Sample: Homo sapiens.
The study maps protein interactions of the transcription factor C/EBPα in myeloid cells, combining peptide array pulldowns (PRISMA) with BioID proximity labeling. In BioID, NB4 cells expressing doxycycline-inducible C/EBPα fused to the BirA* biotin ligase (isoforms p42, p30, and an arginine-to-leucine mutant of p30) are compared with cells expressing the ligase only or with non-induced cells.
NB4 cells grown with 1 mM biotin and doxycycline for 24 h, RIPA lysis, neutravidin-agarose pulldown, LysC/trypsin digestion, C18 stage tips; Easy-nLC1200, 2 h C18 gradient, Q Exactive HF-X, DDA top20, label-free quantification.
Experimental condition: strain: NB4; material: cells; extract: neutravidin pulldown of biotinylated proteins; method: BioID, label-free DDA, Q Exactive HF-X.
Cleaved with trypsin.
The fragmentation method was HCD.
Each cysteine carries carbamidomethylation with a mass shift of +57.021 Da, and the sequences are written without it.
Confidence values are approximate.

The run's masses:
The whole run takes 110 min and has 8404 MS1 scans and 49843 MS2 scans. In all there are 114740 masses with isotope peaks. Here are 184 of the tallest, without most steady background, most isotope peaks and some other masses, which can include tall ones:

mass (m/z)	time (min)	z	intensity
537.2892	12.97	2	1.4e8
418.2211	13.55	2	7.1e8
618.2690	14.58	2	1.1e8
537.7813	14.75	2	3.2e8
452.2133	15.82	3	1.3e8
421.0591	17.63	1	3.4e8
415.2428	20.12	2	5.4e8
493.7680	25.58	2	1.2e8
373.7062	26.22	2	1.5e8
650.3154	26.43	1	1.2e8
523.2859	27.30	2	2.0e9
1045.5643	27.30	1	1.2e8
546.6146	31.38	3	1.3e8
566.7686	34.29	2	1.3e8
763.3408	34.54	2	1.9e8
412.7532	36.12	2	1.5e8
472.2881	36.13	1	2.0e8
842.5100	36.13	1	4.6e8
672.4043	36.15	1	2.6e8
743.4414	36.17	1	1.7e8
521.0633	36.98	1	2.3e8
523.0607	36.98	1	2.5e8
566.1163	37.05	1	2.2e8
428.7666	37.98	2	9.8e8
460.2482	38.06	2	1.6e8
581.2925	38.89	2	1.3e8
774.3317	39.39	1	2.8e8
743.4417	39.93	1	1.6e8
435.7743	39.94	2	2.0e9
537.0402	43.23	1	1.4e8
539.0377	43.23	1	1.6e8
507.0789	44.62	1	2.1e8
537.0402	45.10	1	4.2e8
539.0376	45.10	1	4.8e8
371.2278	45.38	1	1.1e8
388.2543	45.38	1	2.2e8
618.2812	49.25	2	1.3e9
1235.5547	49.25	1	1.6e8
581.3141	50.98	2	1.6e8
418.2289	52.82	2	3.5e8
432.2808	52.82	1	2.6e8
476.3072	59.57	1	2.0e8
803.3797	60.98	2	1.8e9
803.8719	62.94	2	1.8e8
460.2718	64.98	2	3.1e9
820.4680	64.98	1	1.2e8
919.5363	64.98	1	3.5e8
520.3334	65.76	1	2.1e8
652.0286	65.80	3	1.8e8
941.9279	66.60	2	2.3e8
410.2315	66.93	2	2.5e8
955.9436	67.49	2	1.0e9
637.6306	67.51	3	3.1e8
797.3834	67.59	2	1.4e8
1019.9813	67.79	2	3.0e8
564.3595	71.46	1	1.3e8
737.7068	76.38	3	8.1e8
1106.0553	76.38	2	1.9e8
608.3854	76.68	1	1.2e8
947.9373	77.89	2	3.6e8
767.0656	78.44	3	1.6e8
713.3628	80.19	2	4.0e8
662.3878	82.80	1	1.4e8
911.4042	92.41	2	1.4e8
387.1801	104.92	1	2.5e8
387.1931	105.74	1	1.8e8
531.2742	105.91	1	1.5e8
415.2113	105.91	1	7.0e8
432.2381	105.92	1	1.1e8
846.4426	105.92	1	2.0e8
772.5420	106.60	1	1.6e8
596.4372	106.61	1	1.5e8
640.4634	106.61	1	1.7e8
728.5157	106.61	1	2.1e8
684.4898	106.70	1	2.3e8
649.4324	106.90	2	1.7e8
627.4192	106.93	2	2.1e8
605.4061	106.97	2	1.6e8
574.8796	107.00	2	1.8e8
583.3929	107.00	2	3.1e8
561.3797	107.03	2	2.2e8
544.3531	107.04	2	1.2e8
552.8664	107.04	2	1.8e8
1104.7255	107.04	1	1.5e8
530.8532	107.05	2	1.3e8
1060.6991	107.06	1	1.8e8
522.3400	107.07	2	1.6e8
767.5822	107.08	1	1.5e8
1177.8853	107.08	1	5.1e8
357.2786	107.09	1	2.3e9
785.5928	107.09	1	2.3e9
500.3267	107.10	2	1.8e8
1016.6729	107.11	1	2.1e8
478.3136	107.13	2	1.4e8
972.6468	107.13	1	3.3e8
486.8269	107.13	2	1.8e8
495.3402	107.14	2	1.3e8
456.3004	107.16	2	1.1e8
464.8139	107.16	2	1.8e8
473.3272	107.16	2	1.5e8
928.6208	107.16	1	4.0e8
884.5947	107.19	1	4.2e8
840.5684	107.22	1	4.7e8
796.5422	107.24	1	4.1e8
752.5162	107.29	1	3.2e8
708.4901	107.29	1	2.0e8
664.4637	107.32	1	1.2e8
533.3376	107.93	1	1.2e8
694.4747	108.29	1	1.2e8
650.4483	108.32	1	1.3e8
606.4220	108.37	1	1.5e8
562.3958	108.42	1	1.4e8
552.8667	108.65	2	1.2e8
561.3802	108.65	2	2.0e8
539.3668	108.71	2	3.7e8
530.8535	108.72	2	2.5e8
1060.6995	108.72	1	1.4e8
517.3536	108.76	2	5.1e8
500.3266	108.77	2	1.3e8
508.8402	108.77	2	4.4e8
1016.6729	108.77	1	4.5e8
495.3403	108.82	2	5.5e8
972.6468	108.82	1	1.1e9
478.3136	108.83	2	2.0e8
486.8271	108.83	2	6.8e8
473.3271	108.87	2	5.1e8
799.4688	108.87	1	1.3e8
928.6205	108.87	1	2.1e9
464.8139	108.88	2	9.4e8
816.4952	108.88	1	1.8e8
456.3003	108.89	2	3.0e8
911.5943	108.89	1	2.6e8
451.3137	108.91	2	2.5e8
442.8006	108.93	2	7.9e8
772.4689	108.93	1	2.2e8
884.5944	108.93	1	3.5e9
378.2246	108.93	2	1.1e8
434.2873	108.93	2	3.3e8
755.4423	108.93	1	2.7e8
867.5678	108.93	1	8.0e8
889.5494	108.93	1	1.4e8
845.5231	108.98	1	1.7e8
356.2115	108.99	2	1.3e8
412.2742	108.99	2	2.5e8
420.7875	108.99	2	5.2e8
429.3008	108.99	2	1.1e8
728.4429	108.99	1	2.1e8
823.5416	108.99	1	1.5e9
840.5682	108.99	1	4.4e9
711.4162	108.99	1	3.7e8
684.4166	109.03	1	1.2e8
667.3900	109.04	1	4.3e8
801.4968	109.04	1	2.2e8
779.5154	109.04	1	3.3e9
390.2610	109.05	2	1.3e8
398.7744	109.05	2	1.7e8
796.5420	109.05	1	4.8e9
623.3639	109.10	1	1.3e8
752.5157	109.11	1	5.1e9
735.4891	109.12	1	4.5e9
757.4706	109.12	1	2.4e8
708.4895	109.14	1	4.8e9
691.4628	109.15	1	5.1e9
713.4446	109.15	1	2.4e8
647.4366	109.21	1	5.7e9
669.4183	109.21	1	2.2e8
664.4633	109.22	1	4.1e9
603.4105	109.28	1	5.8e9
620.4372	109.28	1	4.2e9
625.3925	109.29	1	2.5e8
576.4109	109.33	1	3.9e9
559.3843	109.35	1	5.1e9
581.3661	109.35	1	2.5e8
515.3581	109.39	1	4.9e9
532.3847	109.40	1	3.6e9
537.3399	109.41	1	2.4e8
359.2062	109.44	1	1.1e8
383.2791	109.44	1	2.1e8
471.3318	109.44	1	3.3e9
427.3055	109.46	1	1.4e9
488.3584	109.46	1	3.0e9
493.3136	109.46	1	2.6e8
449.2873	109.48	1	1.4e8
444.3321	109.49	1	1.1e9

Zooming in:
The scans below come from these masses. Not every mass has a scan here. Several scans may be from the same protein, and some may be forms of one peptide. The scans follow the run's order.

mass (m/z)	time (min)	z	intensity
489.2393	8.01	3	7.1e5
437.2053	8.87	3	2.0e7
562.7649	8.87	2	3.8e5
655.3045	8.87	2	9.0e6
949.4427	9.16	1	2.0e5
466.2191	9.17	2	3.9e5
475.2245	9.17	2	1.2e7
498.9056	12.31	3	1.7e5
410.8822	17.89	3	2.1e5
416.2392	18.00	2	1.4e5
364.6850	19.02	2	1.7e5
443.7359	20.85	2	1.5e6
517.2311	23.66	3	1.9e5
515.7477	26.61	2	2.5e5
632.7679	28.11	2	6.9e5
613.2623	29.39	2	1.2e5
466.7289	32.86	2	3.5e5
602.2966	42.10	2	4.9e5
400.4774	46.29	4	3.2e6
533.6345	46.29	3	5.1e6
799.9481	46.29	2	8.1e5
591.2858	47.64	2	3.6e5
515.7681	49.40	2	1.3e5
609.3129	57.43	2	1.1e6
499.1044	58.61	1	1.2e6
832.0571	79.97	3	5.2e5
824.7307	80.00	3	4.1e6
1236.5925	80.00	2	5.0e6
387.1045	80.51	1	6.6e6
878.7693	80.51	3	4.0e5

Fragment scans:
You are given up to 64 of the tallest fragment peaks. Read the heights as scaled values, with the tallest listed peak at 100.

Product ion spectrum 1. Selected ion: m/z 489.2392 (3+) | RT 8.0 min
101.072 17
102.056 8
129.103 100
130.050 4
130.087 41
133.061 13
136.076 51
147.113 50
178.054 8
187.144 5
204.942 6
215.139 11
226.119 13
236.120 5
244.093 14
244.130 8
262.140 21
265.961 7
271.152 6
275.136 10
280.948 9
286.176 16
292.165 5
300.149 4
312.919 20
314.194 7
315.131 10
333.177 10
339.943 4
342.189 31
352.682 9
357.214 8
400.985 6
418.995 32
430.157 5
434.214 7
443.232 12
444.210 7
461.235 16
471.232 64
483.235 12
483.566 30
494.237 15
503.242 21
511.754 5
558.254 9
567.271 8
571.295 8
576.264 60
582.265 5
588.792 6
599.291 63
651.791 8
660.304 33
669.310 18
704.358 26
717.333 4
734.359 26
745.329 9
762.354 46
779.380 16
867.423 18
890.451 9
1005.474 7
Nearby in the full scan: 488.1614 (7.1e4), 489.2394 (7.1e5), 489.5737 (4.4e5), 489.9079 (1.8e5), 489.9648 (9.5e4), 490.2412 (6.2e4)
Peaks accounted for:
147.11,y1
262.14,y2
333.18,y3
461.24,y4
576.26,y5
704.36,y6
352.68,y6^2+
867.42,y7
434.21,y7^2+
271.15,b2
342.19,b3
471.23,b4
236.12,b4^2+
599.29,b5
300.15,b5^2+
762.35,b6
890.45,b7
1005.47,b8
503.24,b8^2+
567.27,b9^2+
660.30,b11^2+
129.10,y1-18
130.09,y1-17
244.13,y2-18
444.21,y4-17
558.25,y5-18
582.27,b5-17
745.33,b6-17
494.24,b8-18^2+
651.79,b11-17^2+
314.19,a3
571.30,a5
734.36,a6
483.24,prec-18^3+
483.57,prec-17^3+
244.09,int(DQ)
292.17,int(YK)
315.13,int(NAE)
430.16,int(DQAD)
101.07,Imm-Q
102.06,Imm-E
136.08,Imm-Y
Interpretation: RNAEQYKDQADK
ID confidence: 99%
Alternatives: none in contention

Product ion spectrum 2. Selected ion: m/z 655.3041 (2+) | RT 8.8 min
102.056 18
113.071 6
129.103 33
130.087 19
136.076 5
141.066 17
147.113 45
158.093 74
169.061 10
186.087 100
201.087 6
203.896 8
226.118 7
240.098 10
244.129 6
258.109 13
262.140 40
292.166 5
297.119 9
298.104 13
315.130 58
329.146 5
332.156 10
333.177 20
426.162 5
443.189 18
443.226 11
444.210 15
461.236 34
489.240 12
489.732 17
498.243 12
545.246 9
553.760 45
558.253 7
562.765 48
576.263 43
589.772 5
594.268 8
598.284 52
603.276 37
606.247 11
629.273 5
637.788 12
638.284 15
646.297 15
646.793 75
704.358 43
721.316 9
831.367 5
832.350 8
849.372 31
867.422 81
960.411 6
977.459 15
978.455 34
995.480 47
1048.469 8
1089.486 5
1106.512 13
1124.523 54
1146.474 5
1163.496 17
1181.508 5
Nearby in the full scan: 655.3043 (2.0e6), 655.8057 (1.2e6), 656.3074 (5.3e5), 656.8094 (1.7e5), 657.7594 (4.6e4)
Relative to scan 1, this peptide measures about 156.10 Da lighter. The peaks in common include that scan's y1, y2, y3, y4, y5, y6 and y7. Moved by the same mass: that scan's b3 to 186.09 (b2 here), b4 to 315.13 (b3 here), b5 to 443.19 (b4 here), b6 to 606.25 (b5 here), b8 to 849.37 (b7 here).
Peaks accounted for:
147.11,y1
262.14,y2
333.18,y3
461.24,y4
576.26,y5
704.36,y6
867.42,y7
995.48,y8
498.24,y8^2+
1124.52,y9
562.77,y9^2+
598.28,y10^2+
186.09,b2
315.13,b3
443.19,b4
606.25,b5
849.37,b7
1048.47,b9
1163.50,b10
129.10,y1-18
130.09,y1-17
244.13,y2-18
443.23,y4-18
444.21,y4-17
558.25,y5-18
978.46,y8-17
489.24,y8-18^2+
489.73,y8-17^2+
1106.51,y9-18
553.76,y9-18^2+
589.77,y10-17^2+
169.06,b2-17
297.12,b3-18
298.10,b3-17
426.16,b4-17
831.37,b7-18
832.35,b7-17
960.41,b8-17
1146.47,b10-17
158.09,a2
646.30,prec-18^2+
646.79,prec-17^2+
201.09,int(AE)
240.10,int(EQ-18)
258.11,int(EQ)
292.17,int(YK)
329.15,int(AEQ)
102.06,Imm-E
136.08,Imm-Y
Interpretation: NAEQYKDQADK
ID confidence: 99%
Alternatives: none in contention

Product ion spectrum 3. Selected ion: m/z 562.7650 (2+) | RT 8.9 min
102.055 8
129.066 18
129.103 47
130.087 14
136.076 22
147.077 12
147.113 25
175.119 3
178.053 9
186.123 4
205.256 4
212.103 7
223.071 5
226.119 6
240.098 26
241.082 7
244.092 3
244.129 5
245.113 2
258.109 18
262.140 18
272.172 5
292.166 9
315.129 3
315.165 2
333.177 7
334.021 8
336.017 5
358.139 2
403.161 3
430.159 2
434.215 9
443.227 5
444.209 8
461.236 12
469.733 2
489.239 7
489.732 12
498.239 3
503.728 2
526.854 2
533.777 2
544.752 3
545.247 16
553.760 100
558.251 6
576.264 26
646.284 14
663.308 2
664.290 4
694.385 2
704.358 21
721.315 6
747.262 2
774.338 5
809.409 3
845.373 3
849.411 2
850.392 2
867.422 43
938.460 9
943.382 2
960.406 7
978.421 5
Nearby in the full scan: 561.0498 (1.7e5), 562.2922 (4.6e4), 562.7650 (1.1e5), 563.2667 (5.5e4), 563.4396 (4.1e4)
Against scan 2, this peptide measures about 185.08 Da lighter. The two peak together, so the shorter may have broken off the longer in the ion source. The peaks in common include scan 2's y1, y2, y3, y4, y5, y6, y7 and y8^2+. Shifted by that mass: that scan's b4 to 258.11 (b2 here), b7 to 664.29 (b5 here), b10 to 978.42 (b8 here).
Peaks accounted for:
147.11,y1
262.14,y2
333.18,y3
461.24,y4
576.26,y5
704.36,y6
867.42,y7
434.22,y7^2+
498.24,y8^2+
258.11,b2
664.29,b5
978.42,b8
129.10,y1-18
130.09,y1-17
244.13,y2-18
245.11,y2-17
315.17,y3-18
443.23,y4-18
444.21,y4-17
558.25,y5-18
849.41,y7-18
850.39,y7-17
489.24,y8-18^2+
489.73,y8-17^2+
240.10,b2-18
241.08,b2-17
403.16,b3-18
646.28,b5-18
774.34,b6-18
845.37,b7-18
960.41,b8-18
102.06,a1
553.76,prec-18^2+
244.09,int(DQ)
292.17,int(YK)
315.13,int(DQA)
430.16,int(DQAD)
136.08,Imm-Y
Interpretation: EQYKDQADK
ID confidence: 99%
Alternatives: none in contention

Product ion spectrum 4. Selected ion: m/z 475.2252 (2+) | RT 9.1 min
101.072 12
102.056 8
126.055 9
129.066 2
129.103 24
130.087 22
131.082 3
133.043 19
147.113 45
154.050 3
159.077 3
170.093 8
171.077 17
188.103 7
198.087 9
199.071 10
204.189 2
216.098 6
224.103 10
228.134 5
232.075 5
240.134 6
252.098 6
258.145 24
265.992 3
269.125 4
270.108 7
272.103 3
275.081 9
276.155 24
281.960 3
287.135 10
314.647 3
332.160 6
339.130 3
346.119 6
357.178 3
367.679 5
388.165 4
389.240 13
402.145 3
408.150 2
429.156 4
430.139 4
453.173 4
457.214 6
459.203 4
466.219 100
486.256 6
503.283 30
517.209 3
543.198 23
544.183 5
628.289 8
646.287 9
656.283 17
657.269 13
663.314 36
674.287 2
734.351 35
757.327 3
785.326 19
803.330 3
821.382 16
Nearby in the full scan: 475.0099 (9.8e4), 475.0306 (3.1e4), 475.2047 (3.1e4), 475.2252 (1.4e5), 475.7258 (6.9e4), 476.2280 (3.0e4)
Peaks accounted for:
147.11,y1
276.16,y2
389.24,y3
503.28,y4
663.31,y5
332.16,y5^2+
734.35,y6
367.68,y6^2+
821.38,y7
216.10,b2
287.14,b3
674.29,b6
803.33,b7
129.10,y1-18
130.09,y1-17
258.15,y2-18
486.26,y4-17
646.29,y5-17
198.09,b2-18
199.07,b2-17
269.13,b3-18
270.11,b3-17
429.16,b4-18
430.14,b4-17
543.20,b5-18
544.18,b5-17
656.28,b6-18
657.27,b6-17
785.33,b7-18
101.07,a1
188.10,a2
466.22,prec-18^2+
131.08,int(SA-28)
159.08,int(SA)
228.13,int(NL)
232.08,int(AC)
275.08,int(CN)
346.12,int(ACN)
357.18,int(NLE)
388.17,int(CNL)
459.20,int(ACNL)
517.21,int(CNLE)
102.06,Imm-E
133.04,Imm-C(cam)
Interpretation: QSACNLEK
ID confidence: 99%
Alternatives: none in contention

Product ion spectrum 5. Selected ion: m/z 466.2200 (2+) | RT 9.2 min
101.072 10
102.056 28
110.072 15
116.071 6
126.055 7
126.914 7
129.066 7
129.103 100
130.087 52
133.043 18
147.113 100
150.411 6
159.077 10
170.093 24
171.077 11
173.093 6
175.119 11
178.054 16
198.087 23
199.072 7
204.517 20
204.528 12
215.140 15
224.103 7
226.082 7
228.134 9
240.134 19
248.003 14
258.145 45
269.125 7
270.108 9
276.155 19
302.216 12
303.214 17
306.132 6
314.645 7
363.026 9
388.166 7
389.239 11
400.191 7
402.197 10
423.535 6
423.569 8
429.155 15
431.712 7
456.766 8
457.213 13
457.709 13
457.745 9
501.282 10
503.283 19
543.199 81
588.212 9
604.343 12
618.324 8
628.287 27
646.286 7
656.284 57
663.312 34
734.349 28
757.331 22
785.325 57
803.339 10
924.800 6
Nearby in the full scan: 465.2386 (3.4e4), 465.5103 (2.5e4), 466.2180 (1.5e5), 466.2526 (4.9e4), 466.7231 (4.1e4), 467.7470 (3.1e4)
Relative to scan 4, this peptide measures about 18.01 Da lighter. The peaks in common include scan 4's y1, y2, y3, y4, y5 and y6. Shifted by that mass: scan 4's b2 to 198.09, b3 to 269.13, b6 to 656.28, b7 to 785.33.
Peaks accounted for:
147.11,y1
276.16,y2
389.24,y3
503.28,y4
663.31,y5
734.35,y6
198.09,b2
269.13,b3
429.16,b4
543.20,b5
656.28,b6
785.33,b7
129.10,y1-18
130.09,y1-17
258.15,y2-18
646.29,y5-17
101.07,a1
170.09,a2
628.29,a6
757.33,a7
457.21,prec-18^2+
457.71,prec-17^2+
228.13,int(NL)
388.17,int(CNL)
102.06,Imm-E
133.04,Imm-C(cam)
Interpretation: QS[-18.0106]ACNLEK
ID confidence: 90%
Alternatives: none in contention

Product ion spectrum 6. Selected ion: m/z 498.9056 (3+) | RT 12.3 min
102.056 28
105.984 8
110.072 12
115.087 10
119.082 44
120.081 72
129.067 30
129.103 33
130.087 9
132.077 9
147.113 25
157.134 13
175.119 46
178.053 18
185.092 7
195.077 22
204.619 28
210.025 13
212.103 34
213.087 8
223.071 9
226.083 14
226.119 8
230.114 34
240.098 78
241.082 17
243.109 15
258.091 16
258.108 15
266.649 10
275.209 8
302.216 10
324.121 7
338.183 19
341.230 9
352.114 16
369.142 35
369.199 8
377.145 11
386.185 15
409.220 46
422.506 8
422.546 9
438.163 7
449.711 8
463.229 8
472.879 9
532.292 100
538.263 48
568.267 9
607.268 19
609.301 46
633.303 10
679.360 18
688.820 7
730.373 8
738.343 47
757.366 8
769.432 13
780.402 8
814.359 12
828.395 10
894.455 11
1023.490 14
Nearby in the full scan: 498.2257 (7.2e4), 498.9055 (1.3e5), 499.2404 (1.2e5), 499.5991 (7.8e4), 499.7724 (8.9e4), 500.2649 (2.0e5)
Peaks accounted for:
147.11,y1
275.21,y2
532.29,y4
266.65,y4^2+
679.36,y5
780.40,y6
894.46,y7
1023.49,y8
633.30,y10^2+
230.11,b2
129.10,y1-18
130.09,y1-17
688.82,y11-17^2+
212.10,b2-18
213.09,b2-17
386.19,int(PCK)
102.06,Imm-E
120.08,Imm-F
Interpretation: TQNQENTFPCKK
ID confidence: 99%
Alternatives: none in contention

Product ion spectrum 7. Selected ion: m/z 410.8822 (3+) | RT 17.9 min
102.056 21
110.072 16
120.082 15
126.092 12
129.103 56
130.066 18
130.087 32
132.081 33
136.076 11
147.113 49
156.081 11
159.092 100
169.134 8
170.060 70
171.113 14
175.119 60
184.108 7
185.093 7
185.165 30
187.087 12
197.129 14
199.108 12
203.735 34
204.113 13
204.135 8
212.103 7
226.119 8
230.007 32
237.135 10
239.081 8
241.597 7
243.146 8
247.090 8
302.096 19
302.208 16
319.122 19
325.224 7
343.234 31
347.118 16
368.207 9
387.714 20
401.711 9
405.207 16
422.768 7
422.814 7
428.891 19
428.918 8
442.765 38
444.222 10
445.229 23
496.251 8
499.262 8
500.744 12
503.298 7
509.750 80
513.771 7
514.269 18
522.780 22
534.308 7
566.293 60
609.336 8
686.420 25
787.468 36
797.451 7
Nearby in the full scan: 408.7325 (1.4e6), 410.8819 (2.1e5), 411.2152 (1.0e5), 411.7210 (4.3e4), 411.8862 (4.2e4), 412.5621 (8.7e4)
Peaks accounted for:
147.11,y1
343.23,y3
686.42,y6
787.47,y7
442.77,y8^2+
522.78,y9^2+
347.12,b2
129.10,y1-18
130.09,y1-17
325.22,y3-18
513.77,y9-18^2+
514.27,y9-17^2+
319.12,a2
405.21,prec-17^3+
159.09,Imm-W
Interpretation: WCPTTNKPVK
ID confidence: 99%
Alternatives: none in contention

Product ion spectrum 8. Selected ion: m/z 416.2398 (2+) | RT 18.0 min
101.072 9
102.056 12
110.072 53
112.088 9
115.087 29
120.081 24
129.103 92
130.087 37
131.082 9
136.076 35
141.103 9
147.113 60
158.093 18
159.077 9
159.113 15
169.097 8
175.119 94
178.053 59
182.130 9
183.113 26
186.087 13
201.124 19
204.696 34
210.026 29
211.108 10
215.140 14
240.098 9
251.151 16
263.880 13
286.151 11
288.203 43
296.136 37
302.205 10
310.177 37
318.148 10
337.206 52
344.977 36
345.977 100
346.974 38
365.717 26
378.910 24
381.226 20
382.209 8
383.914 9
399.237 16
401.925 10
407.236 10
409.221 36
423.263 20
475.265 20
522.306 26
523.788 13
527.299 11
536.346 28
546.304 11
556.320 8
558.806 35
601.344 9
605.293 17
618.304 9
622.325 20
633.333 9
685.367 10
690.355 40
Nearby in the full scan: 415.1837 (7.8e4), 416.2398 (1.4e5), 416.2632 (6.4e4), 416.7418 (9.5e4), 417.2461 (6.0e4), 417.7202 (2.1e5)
Peaks accounted for:
147.11,y1
310.18,y2
423.26,y3
536.35,y4
337.21,y5^2+
365.72,y6^2+
159.08,b2
296.14,b3
409.22,b4
522.31,b5
685.37,b6
129.10,y1-18
130.09,y1-17
131.08,a2
381.23,a4
407.24,prec-18^2+
527.30,int(HLIY)
110.07,Imm-H
136.08,Imm-Y
Interpretation: TGHLIYK
ID confidence: 99%
Alternatives: none in contention

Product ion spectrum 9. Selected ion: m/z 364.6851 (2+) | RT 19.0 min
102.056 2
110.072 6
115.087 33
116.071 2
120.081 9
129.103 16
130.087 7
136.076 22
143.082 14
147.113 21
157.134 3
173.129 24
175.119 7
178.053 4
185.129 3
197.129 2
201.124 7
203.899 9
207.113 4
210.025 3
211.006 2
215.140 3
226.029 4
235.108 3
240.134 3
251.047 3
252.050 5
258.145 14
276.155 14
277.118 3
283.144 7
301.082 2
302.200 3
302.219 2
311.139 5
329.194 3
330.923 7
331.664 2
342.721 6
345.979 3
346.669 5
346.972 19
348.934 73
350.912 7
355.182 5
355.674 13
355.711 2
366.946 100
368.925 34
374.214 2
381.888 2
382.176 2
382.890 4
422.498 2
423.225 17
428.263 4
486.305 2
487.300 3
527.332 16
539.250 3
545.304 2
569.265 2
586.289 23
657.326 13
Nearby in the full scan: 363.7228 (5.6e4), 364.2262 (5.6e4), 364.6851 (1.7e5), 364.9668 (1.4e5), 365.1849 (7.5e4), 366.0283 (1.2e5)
Peaks accounted for: no ion series assigned
Interpretation: no reliable match

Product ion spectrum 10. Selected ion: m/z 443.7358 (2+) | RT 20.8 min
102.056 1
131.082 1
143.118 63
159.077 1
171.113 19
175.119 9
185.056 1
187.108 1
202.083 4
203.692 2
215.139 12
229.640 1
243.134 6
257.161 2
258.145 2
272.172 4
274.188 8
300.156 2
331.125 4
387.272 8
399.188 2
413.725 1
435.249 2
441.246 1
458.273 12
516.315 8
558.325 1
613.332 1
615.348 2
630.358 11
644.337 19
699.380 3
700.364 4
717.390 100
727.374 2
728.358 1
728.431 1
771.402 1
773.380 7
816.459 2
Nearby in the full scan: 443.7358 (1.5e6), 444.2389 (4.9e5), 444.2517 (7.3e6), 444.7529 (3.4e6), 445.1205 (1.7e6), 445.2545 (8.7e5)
Peaks accounted for:
175.12,y1
274.19,y2
458.27,y4
229.64,y4^2+
644.34,y6
773.38,y7
243.13,b2
300.16,b3
257.16,y2-17
441.25,y4-17
215.14,a2
102.06,Imm-E
Interpretation: LEGEPSVR
ID confidence: 99%
Alternatives: none in contention
Likely co-fragmented peptide: AVSNEIVR (2+), giving b2 171.11, b3 258.15, y3 387.27, y4 516.32, y5 630.36, y6 717.39, y7 816.46

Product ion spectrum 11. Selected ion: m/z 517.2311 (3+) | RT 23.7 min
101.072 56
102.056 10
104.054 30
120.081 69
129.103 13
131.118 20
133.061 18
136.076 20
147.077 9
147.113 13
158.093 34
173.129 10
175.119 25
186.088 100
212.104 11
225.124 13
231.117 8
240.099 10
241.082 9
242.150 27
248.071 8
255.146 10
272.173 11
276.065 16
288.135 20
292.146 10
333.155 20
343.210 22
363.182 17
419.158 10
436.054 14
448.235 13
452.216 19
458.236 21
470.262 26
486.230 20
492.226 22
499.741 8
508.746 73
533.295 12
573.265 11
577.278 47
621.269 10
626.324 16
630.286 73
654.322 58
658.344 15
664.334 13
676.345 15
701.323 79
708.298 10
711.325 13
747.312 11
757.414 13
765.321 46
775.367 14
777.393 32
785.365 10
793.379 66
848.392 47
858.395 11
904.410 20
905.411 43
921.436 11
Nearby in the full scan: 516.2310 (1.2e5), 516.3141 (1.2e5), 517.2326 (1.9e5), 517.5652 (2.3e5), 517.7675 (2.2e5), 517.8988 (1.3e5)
Peaks accounted for:
175.12,y1
363.18,y3
492.23,y4
621.27,y5
708.30,y6
765.32,y7
486.23,b4
292.15,b5^2+
654.32,b6
785.37,b7
158.09,y1-17
747.31,y7-18
102.06,a1
458.24,a4
626.32,a6
104.05,Imm-M
Interpretation: EREAPAMGSEEGMR
ID confidence: 99%
Alternatives: none in contention

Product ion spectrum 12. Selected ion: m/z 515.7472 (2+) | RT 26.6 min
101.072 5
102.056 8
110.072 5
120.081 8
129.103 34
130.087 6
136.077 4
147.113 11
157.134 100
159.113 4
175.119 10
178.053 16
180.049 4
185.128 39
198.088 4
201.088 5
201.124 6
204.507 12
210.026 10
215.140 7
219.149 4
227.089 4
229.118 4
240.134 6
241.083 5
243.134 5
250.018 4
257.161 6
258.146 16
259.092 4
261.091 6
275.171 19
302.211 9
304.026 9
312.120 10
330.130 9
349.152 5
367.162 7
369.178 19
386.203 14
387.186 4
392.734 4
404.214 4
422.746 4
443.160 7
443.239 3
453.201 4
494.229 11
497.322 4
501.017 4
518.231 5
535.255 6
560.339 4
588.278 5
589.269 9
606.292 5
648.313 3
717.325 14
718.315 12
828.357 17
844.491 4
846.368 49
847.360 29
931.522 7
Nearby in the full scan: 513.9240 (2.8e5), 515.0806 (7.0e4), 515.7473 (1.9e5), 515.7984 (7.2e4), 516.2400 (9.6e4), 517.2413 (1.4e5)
Peaks accounted for:
147.11,y1
275.17,y2
404.21,y3
535.26,y4
606.29,y5
717.33,y6
846.37,y7
185.13,b2
129.10,y1-18
130.09,y1-17
257.16,y2-18
258.15,y2-17
386.20,y3-18
387.19,y3-17
518.23,y4-17
588.28,y5-18
589.27,y5-17
828.36,y7-18
157.13,a2
215.14,int(LE-28)
241.08,int(EE[-18.0106])
243.13,int(LE)
261.09,int(ME)
312.12,int(EE[-18.0106]A)
443.16,int(EE[-18.0106]AM)
101.07,Imm-Q
102.06,Imm-E
Interpretation: ALEE[-18.0106]AMEQK
ID confidence: 80%
Alternatives: ALE[-18.0106]EAMEQK, 10%

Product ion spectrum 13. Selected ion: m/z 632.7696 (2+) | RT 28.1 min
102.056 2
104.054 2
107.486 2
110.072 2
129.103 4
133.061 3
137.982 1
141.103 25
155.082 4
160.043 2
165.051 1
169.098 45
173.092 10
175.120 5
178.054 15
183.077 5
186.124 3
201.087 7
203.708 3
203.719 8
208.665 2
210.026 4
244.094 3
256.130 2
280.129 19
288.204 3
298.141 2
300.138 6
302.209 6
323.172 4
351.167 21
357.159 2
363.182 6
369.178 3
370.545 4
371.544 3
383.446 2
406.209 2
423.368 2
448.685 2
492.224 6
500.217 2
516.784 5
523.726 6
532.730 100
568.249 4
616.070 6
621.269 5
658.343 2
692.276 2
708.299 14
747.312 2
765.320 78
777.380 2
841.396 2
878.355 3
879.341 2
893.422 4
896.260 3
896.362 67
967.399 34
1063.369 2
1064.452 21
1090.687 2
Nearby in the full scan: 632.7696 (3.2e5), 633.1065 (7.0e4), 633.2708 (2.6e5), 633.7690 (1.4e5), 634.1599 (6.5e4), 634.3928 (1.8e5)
Against scan 11, this peptide measures about 285.15 Da lighter. Shared peaks include that scan's y1, y3, y4, y5, y6 and y7. Moved by the same mass: that scan's b4 to 201.09 (b2 here), b6 to 369.18 (b4 here), b7 to 500.22 (b5 here).
Peaks accounted for:
175.12,y1
363.18,y3
492.22,y4
621.27,y5
708.30,y6
765.32,y7
896.36,y8
448.69,y8^2+
967.40,y9
1064.45,y10
532.73,y10^2+
568.25,y11^2+
201.09,b2
298.14,b3
369.18,b4
500.22,b5
747.31,y7-18
878.36,y8-18
879.34,y8-17
523.73,y10-18^2+
183.08,b2-18
280.13,b3-18
351.17,b4-18
102.06,a1
173.09,a2
141.10,int(AP-28)
169.10,int(AP)
300.14,int(PAM)
357.16,int(PAMG)
104.05,Imm-M
Interpretation: EAPAMGSEEGMR
ID confidence: 99%
Alternatives: none in contention

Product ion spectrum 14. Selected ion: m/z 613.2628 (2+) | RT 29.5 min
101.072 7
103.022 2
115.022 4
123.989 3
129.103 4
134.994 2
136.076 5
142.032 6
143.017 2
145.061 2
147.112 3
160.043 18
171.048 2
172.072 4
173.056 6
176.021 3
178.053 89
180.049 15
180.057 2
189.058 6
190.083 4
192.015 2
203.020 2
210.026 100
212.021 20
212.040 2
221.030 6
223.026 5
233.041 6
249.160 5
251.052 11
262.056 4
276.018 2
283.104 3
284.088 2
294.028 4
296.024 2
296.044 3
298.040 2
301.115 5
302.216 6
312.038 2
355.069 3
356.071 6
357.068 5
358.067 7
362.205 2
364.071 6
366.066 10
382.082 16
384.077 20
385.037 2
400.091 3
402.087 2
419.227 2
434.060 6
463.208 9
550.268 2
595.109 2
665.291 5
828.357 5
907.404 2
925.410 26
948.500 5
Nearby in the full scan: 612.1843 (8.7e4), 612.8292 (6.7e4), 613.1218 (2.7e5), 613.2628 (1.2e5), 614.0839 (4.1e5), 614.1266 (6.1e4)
Peaks accounted for:
147.11,y1
362.21,y4
419.23,y5
550.27,y6
665.29,y7
828.36,y8
925.41,y9
463.21,y9^2+
173.06,b2
301.12,b3
129.10,y1-18
907.40,y9-18
283.10,b3-18
284.09,b3-17
145.06,a2
101.07,Imm-Q
136.08,Imm-Y
Interpretation: DGQPYDMGGSAK
ID confidence: 90%
Alternatives: none in contention

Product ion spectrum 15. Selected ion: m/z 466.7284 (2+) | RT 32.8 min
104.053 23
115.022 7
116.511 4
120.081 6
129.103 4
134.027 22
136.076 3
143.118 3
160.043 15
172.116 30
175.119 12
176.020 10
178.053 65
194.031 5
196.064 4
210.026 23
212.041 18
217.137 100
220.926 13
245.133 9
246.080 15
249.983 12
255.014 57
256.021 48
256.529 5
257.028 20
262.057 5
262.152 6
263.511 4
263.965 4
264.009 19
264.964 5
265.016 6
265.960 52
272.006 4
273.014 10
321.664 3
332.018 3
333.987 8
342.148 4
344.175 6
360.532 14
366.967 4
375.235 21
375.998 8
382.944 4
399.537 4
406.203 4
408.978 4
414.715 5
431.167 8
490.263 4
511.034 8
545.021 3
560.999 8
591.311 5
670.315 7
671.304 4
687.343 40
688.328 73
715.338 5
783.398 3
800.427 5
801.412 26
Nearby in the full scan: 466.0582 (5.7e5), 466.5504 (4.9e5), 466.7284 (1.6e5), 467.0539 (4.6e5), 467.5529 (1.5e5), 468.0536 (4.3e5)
Peaks accounted for:
175.12,y1
688.33,y6
801.41,y7
245.13,b2
670.32,y6-18
671.30,y6-17
783.40,y7-18
217.14,a2
104.05,Imm-M
Interpretation: MLSPEAER
ID confidence: 85%
Alternatives: something else, 15%

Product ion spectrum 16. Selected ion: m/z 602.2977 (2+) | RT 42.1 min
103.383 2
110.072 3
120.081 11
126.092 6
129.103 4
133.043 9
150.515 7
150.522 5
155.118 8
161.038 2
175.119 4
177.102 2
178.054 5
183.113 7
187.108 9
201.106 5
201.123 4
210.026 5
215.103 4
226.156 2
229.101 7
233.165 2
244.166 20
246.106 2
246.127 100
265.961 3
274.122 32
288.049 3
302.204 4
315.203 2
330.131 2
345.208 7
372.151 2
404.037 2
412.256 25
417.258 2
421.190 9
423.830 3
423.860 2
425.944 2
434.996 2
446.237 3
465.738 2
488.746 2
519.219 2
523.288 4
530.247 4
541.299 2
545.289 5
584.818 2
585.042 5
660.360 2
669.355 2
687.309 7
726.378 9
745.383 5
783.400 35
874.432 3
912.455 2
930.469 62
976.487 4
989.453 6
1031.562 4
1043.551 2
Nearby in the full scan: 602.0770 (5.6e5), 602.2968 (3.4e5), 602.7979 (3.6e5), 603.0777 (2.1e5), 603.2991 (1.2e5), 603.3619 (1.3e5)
Peaks accounted for:
244.17,y2
315.20,y3
412.26,y4
541.30,y5
669.36,y6
726.38,y7
783.40,y8
930.47,y9
465.74,y9^2+
1043.55,y10
274.12,b2
421.19,b3
129.10,y1-18
226.16,y2-18
523.29,y5-18
912.46,y9-18
133.04,a1
246.13,a2
372.15,int(GGQE)
120.08,Imm-F
Interpretation: CLFGGQEPAPK
ID confidence: 99%
Alternatives: none in contention
Likely co-fragmented peptide: DVDEGLEAAER (2+), giving y1 175.12, b2 215.10, b3 330.13, y4 446.24, y7 745.38, y8 874.43, y9 989.45

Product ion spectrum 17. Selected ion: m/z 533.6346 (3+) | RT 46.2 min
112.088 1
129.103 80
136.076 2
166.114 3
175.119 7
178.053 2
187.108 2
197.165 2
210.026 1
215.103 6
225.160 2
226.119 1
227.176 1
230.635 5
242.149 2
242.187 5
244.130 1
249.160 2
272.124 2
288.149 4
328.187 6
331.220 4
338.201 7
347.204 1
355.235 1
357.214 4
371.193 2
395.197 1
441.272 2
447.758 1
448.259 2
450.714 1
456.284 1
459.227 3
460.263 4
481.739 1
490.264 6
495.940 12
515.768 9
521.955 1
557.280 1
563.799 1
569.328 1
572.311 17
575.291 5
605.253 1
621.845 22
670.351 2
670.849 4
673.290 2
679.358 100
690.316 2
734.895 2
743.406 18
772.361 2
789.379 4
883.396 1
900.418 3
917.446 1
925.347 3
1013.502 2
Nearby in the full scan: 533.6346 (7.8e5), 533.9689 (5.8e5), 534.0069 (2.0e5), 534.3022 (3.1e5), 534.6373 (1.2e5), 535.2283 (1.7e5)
Peaks accounted for:
175.12,y1
331.22,y2
166.11,y2^2+
460.26,y3
230.64,y3^2+
575.29,y4
288.15,y4^2+
690.32,y5
789.38,y6
395.20,y6^2+
917.45,y7
459.23,y7^2+
515.77,y8^2+
572.31,y9^2+
621.85,y10^2+
679.36,y11^2+
743.41,y12^2+
495.94,y12^3+
242.19,b2
357.21,b3
456.28,b4
557.28,y4-18
673.29,y5-17
772.36,y6-17
900.42,y7-17
450.71,y7-17^2+
1013.50,y8-17
563.80,y9-17^2+
670.35,y11-18^2+
670.85,y11-17^2+
734.90,y12-17^2+
225.16,b2-17
187.11,int(DV-28)
215.10,int(DV)
227.18,int(LL)
242.15,int(LQ)
244.13,int(KD)
328.19,int(DVL)
355.24,int(LLQ)
441.27,int(DVLL)
112.09,Imm-R-17
Interpretation: LKDVLLQVDDERR
ID confidence: 99%
Alternatives: none in contention

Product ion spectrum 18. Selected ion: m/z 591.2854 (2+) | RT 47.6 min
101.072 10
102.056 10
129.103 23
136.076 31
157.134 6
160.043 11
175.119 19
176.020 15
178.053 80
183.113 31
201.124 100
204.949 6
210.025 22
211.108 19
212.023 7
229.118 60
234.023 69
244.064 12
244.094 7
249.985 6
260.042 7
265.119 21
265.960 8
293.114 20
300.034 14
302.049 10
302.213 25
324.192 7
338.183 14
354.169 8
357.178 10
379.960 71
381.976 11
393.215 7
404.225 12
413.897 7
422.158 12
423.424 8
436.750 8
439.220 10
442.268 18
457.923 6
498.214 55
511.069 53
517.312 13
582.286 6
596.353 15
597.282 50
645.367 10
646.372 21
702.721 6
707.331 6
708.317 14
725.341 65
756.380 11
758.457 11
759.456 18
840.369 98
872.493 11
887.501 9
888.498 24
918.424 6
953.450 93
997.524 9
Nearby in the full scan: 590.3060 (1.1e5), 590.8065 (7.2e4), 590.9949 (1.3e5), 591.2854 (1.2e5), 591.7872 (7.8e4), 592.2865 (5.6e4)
Peaks accounted for:
175.12,y1
338.18,y2
498.21,y3
597.28,y4
725.34,y5
840.37,y6
953.45,y7
229.12,b2
708.32,y5-17
211.11,b2-18
324.19,b3-18
439.22,b4-18
102.06,a1
201.12,a2
582.29,prec-18^2+
244.09,int(DQ)
357.18,int(LDQ)
101.07,Imm-Q
136.08,Imm-Y
Interpretation: EVLDQVCYR
ID confidence: 99%
Alternatives: none in contention
Likely co-fragmented peptide: YEELQITAGR (2+), giving b2 293.11, y4 404.23, b3 422.16, y5 517.31, y6 645.37, y7 758.46, y8 887.50

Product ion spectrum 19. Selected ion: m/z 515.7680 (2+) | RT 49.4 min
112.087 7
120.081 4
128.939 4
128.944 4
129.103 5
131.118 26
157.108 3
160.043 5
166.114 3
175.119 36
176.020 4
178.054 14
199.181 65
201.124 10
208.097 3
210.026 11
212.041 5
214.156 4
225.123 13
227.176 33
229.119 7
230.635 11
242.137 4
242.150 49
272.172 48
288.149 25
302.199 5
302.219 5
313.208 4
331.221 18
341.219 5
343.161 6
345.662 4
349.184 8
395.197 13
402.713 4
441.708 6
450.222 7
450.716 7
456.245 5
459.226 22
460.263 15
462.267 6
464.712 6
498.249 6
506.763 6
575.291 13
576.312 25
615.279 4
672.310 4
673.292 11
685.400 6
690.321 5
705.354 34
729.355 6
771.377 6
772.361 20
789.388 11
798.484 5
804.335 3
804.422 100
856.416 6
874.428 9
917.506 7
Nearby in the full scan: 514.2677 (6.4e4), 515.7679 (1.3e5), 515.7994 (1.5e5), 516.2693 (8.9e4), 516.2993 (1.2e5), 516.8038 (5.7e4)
Against scan 17, the neutral mass is about 568.36 Da lighter. The peaks in common include scan 17's y2, y3, y4, y4^2+, y5, y6, y6^2+ and y7^2+.
Peaks accounted for:
175.12,y1
331.22,y2
460.26,y3
575.29,y4
288.15,y4^2+
690.32,y5
345.66,y5^2+
789.39,y6
395.20,y6^2+
459.23,y7^2+
242.15,b2
341.22,b3
456.25,b4
856.42,b7
157.11,y1-18
313.21,y2-18
672.31,y5-18
673.29,y5-17
771.38,y6-18
772.36,y6-17
450.22,y7-18^2+
450.72,y7-17^2+
225.12,b2-17
214.16,a2
506.76,prec-18^2+
343.16,int(QVD)
112.09,Imm-R-17
Interpretation: LQVDDERR
ID confidence: 99%
Alternatives: none in contention

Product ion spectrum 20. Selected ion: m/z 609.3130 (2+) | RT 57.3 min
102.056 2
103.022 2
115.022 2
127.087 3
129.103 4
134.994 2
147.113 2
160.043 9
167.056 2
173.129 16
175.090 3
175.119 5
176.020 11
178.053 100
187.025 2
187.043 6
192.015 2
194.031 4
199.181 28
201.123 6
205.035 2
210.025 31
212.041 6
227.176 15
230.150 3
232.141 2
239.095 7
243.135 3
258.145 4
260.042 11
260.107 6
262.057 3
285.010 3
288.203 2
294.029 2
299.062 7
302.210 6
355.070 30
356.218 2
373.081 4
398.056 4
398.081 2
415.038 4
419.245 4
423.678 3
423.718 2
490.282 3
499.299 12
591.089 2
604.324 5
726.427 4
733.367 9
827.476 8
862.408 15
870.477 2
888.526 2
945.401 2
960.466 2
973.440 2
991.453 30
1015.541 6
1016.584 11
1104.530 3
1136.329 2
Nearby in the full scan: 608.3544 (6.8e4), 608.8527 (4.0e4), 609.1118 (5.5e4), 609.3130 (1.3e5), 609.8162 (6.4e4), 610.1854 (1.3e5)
Peaks accounted for:
175.12,y1
288.20,y2
419.25,y3
490.28,y4
604.32,y5
733.37,y6
862.41,y7
991.45,y8
1104.53,y9
227.18,b2
356.22,b3
973.44,y8-18
199.18,a2
102.06,Imm-E
Interpretation: LLEEENAMLR
ID confidence: 99%
Alternatives: none in contention

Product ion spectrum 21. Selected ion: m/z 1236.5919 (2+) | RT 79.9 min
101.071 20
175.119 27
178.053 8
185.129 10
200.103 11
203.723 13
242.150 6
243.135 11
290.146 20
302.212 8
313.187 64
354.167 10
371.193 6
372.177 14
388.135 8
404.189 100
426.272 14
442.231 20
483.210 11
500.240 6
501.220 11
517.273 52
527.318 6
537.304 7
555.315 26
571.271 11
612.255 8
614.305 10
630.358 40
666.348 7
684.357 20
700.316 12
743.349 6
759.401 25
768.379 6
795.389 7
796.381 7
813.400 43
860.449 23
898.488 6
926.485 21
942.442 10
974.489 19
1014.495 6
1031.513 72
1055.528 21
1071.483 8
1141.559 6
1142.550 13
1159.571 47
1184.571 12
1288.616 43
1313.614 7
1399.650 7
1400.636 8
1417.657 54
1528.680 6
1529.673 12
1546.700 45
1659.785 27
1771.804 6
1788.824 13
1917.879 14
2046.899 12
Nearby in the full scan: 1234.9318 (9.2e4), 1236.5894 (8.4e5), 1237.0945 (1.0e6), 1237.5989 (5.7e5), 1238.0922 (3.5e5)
Peaks accounted for:
175.12,y1
290.15,y2
404.19,y3
517.27,y4
630.36,y5
759.40,y6
860.45,y7
974.49,y8
1031.51,y9
1159.57,y10
1288.62,y11
1417.66,y12
1546.70,y13
1659.79,y14
1788.82,y15
1917.88,y16
2046.90,y17
185.13,b2
313.19,b3
426.27,b4
555.32,b5
684.36,b6
813.40,b7
926.49,b8
1055.53,b9
1184.57,b10
1313.61,b11
1014.50,y9-17
1141.56,y10-18
1142.55,y10-17
1399.65,y12-18
1400.64,y12-17
1528.68,y13-18
1529.67,y13-17
1771.80,y15-17
537.30,b5-18
666.35,b6-18
795.39,b7-18
796.38,b7-17
527.32,a5
898.49,a8
200.10,int(AQ)
242.15,int(QL)
243.14,int(LE)
354.17,int(LEE-18)
371.19,int(QLE)
372.18,int(LEE)
388.14,int(EEE)
442.23,int(AQLE)
501.22,int(LEEE)
101.07,Imm-Q
Interpretation: IAQLEEELEEEQGNTELINDR
ID confidence: 99%
Alternatives: none in contention

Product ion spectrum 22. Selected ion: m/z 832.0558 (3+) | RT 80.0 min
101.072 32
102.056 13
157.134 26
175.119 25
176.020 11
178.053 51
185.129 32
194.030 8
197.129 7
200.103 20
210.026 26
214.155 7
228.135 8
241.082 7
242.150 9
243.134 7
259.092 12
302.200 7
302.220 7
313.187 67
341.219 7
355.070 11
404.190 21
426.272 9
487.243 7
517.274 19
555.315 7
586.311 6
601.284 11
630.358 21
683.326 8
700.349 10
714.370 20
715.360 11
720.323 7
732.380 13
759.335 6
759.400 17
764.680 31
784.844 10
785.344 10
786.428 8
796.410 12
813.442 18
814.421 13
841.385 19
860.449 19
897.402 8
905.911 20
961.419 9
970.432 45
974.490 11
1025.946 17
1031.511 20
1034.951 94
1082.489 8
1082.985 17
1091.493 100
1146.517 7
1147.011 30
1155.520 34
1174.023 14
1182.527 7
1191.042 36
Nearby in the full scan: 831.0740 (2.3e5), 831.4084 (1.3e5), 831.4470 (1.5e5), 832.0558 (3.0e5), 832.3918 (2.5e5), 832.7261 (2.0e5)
Against scan 21, this peptide measures about 21.98 Da heavier. The peaks in common include that scan's y1, y3, y4, y5, y6, y7, y8 and y9.
Peaks accounted for:
175.12,y1
404.19,y3
517.27,y4
630.36,y5
759.40,y6
860.45,y7
974.49,y8
1031.51,y9
720.32,y12^2+
784.84,y13^2+
841.39,y14^2+
905.91,y15^2+
970.43,y16^2+
1034.95,y17^2+
1091.49,y18^2+
1155.52,y19^2+
1191.04,y20^2+
185.13,b2
313.19,b3
426.27,b4
555.32,b5
897.40,y15-17^2+
961.42,y16-18^2+
1025.95,y17-18^2+
1082.49,y18-18^2+
1082.99,y18-17^2+
1146.52,y19-18^2+
1147.01,y19-17^2+
1182.53,y20-17^2+
157.13,a2
200.10,int(AQ)
214.16,int(QL-28)
228.14,int(IN)
241.08,int(EE-18)
242.15,int(QL)
243.13,int(LE)
259.09,int(EE)
341.22,int(LIN)
101.07,Imm-Q
102.06,Imm-E
785.34,y13^2+ M+1
Interpretation: IAQLEEELEEEQGNTELINDR plus a sodium ion in place of a proton (+21.982 Da), site not determined
ID confidence: 90%
Alternatives: none in contention

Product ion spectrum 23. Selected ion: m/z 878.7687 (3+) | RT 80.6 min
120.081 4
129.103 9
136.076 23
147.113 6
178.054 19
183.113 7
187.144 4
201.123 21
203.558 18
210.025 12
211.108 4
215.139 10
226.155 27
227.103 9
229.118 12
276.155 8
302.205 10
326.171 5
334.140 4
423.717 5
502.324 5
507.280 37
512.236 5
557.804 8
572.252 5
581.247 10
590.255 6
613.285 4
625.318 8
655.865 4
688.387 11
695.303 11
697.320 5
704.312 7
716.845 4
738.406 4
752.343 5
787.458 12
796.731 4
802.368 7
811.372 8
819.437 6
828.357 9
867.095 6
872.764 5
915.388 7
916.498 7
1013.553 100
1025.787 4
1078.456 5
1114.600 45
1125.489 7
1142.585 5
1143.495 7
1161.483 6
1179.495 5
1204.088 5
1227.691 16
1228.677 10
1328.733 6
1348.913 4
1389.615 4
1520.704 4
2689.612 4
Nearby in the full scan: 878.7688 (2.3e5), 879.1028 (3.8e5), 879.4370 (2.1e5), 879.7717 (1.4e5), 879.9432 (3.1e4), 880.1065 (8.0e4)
Peaks accounted for:
147.11,y1
276.16,y2
502.32,y4
688.39,y6
787.46,y7
916.50,y8
1013.55,y9
507.28,y9^2+
1114.60,y10
557.80,y10^2+
1227.69,y11
1328.73,y12
229.12,b2
326.17,b3
1143.50,b10
572.25,b10^2+
704.31,b12^2+
1520.70,b13
811.37,b14^2+
129.10,y1-18
655.87,y12-18^2+
211.11,b2-18
1125.49,b10-18
695.30,b12-18^2+
752.34,b13-17^2+
802.37,b14-18^2+
201.12,a2
872.76,prec-18^3+
187.14,int(TL-28)
215.14,int(TL)
226.16,int(PK)
227.10,int(PE)
512.24,int(PEVGE)
625.32,int(PEVGEL)
136.08,Imm-Y
Interpretation: EVPKPECSESYTLTPEVGELIEK
ID confidence: 99%
Alternatives: none in contention

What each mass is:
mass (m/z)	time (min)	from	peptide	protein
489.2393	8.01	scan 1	RNAEQYKDQADK	MYH9
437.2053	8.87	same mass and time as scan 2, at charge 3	NAEQYKDQADK	MYH9
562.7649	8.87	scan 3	EQYKDQADK	MYH9
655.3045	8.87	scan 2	NAEQYKDQADK	MYH9
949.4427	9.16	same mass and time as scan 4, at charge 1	QSACNLEK	MYH9
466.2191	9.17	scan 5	QS[-18.0106]ACNLEK	MYH9
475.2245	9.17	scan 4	QSACNLEK	MYH9
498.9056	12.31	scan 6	TQNQENTFPCKK	MIDEAS
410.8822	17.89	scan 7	WCPTTNKPVK	BBX
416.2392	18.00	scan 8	TGHLIYK	EEF1A1 (or a close relative)
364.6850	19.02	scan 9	unknown	-
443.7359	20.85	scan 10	LEGEPSVR	MIDEAS
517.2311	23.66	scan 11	EREAPAMGSEEGMR	MIDEAS
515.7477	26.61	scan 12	ALEE[-18.0106]AMEQK (site uncertain)	MYH9
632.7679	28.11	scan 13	EAPAMGSEEGMR	MIDEAS
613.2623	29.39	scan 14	DGQPYDMGGSAK	RECQL5
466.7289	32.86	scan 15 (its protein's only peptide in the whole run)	MLSPEAER	PDRG1 (rests on one peptide)
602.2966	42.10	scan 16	CLFGGQEPAPK	MIDEAS
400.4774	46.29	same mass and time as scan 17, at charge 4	LKDVLLQVDDERR	MYH9
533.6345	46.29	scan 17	LKDVLLQVDDERR	MYH9
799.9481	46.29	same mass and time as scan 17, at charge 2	LKDVLLQVDDERR	MYH9
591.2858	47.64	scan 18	EVLDQVCYR	SF3A1
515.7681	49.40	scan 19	LQVDDERR	MYH9
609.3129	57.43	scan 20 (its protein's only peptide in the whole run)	LLEEENAMLR	ZC3H10 (rests on one peptide)
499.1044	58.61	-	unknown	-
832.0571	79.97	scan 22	IAQLEEELEEEQGNTELINDR and a sodium ion in place of a proton (+21.982 Da), position not fixed by the fragments	MYH9
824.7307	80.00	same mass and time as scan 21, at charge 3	IAQLEEELEEEQGNTELINDR	MYH9
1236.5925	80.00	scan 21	IAQLEEELEEEQGNTELINDR	MYH9
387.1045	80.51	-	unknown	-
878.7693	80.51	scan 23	EVPKPECSESYTLTPEVGELIEK	RARA

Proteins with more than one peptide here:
- Scans 1, 2, 3, 4, 5, 12, 17, 19, 21 and 22: 8 peptides of Myosin-9 (MYH9, P35579). These scans cover residues 1434-1441, 1484-1492, 1731-1751 and 1844-1867 of its 1960 residues.
- Scans 6, 10, 11, 13 and 16: 5 peptides of Mitotic deacetylase-associated SANT domain protein (MIDEAS, Q6PJG2). These scans cover residues 16-26, 422-435, 591-598 and 1031-1042 of its 1045 residues.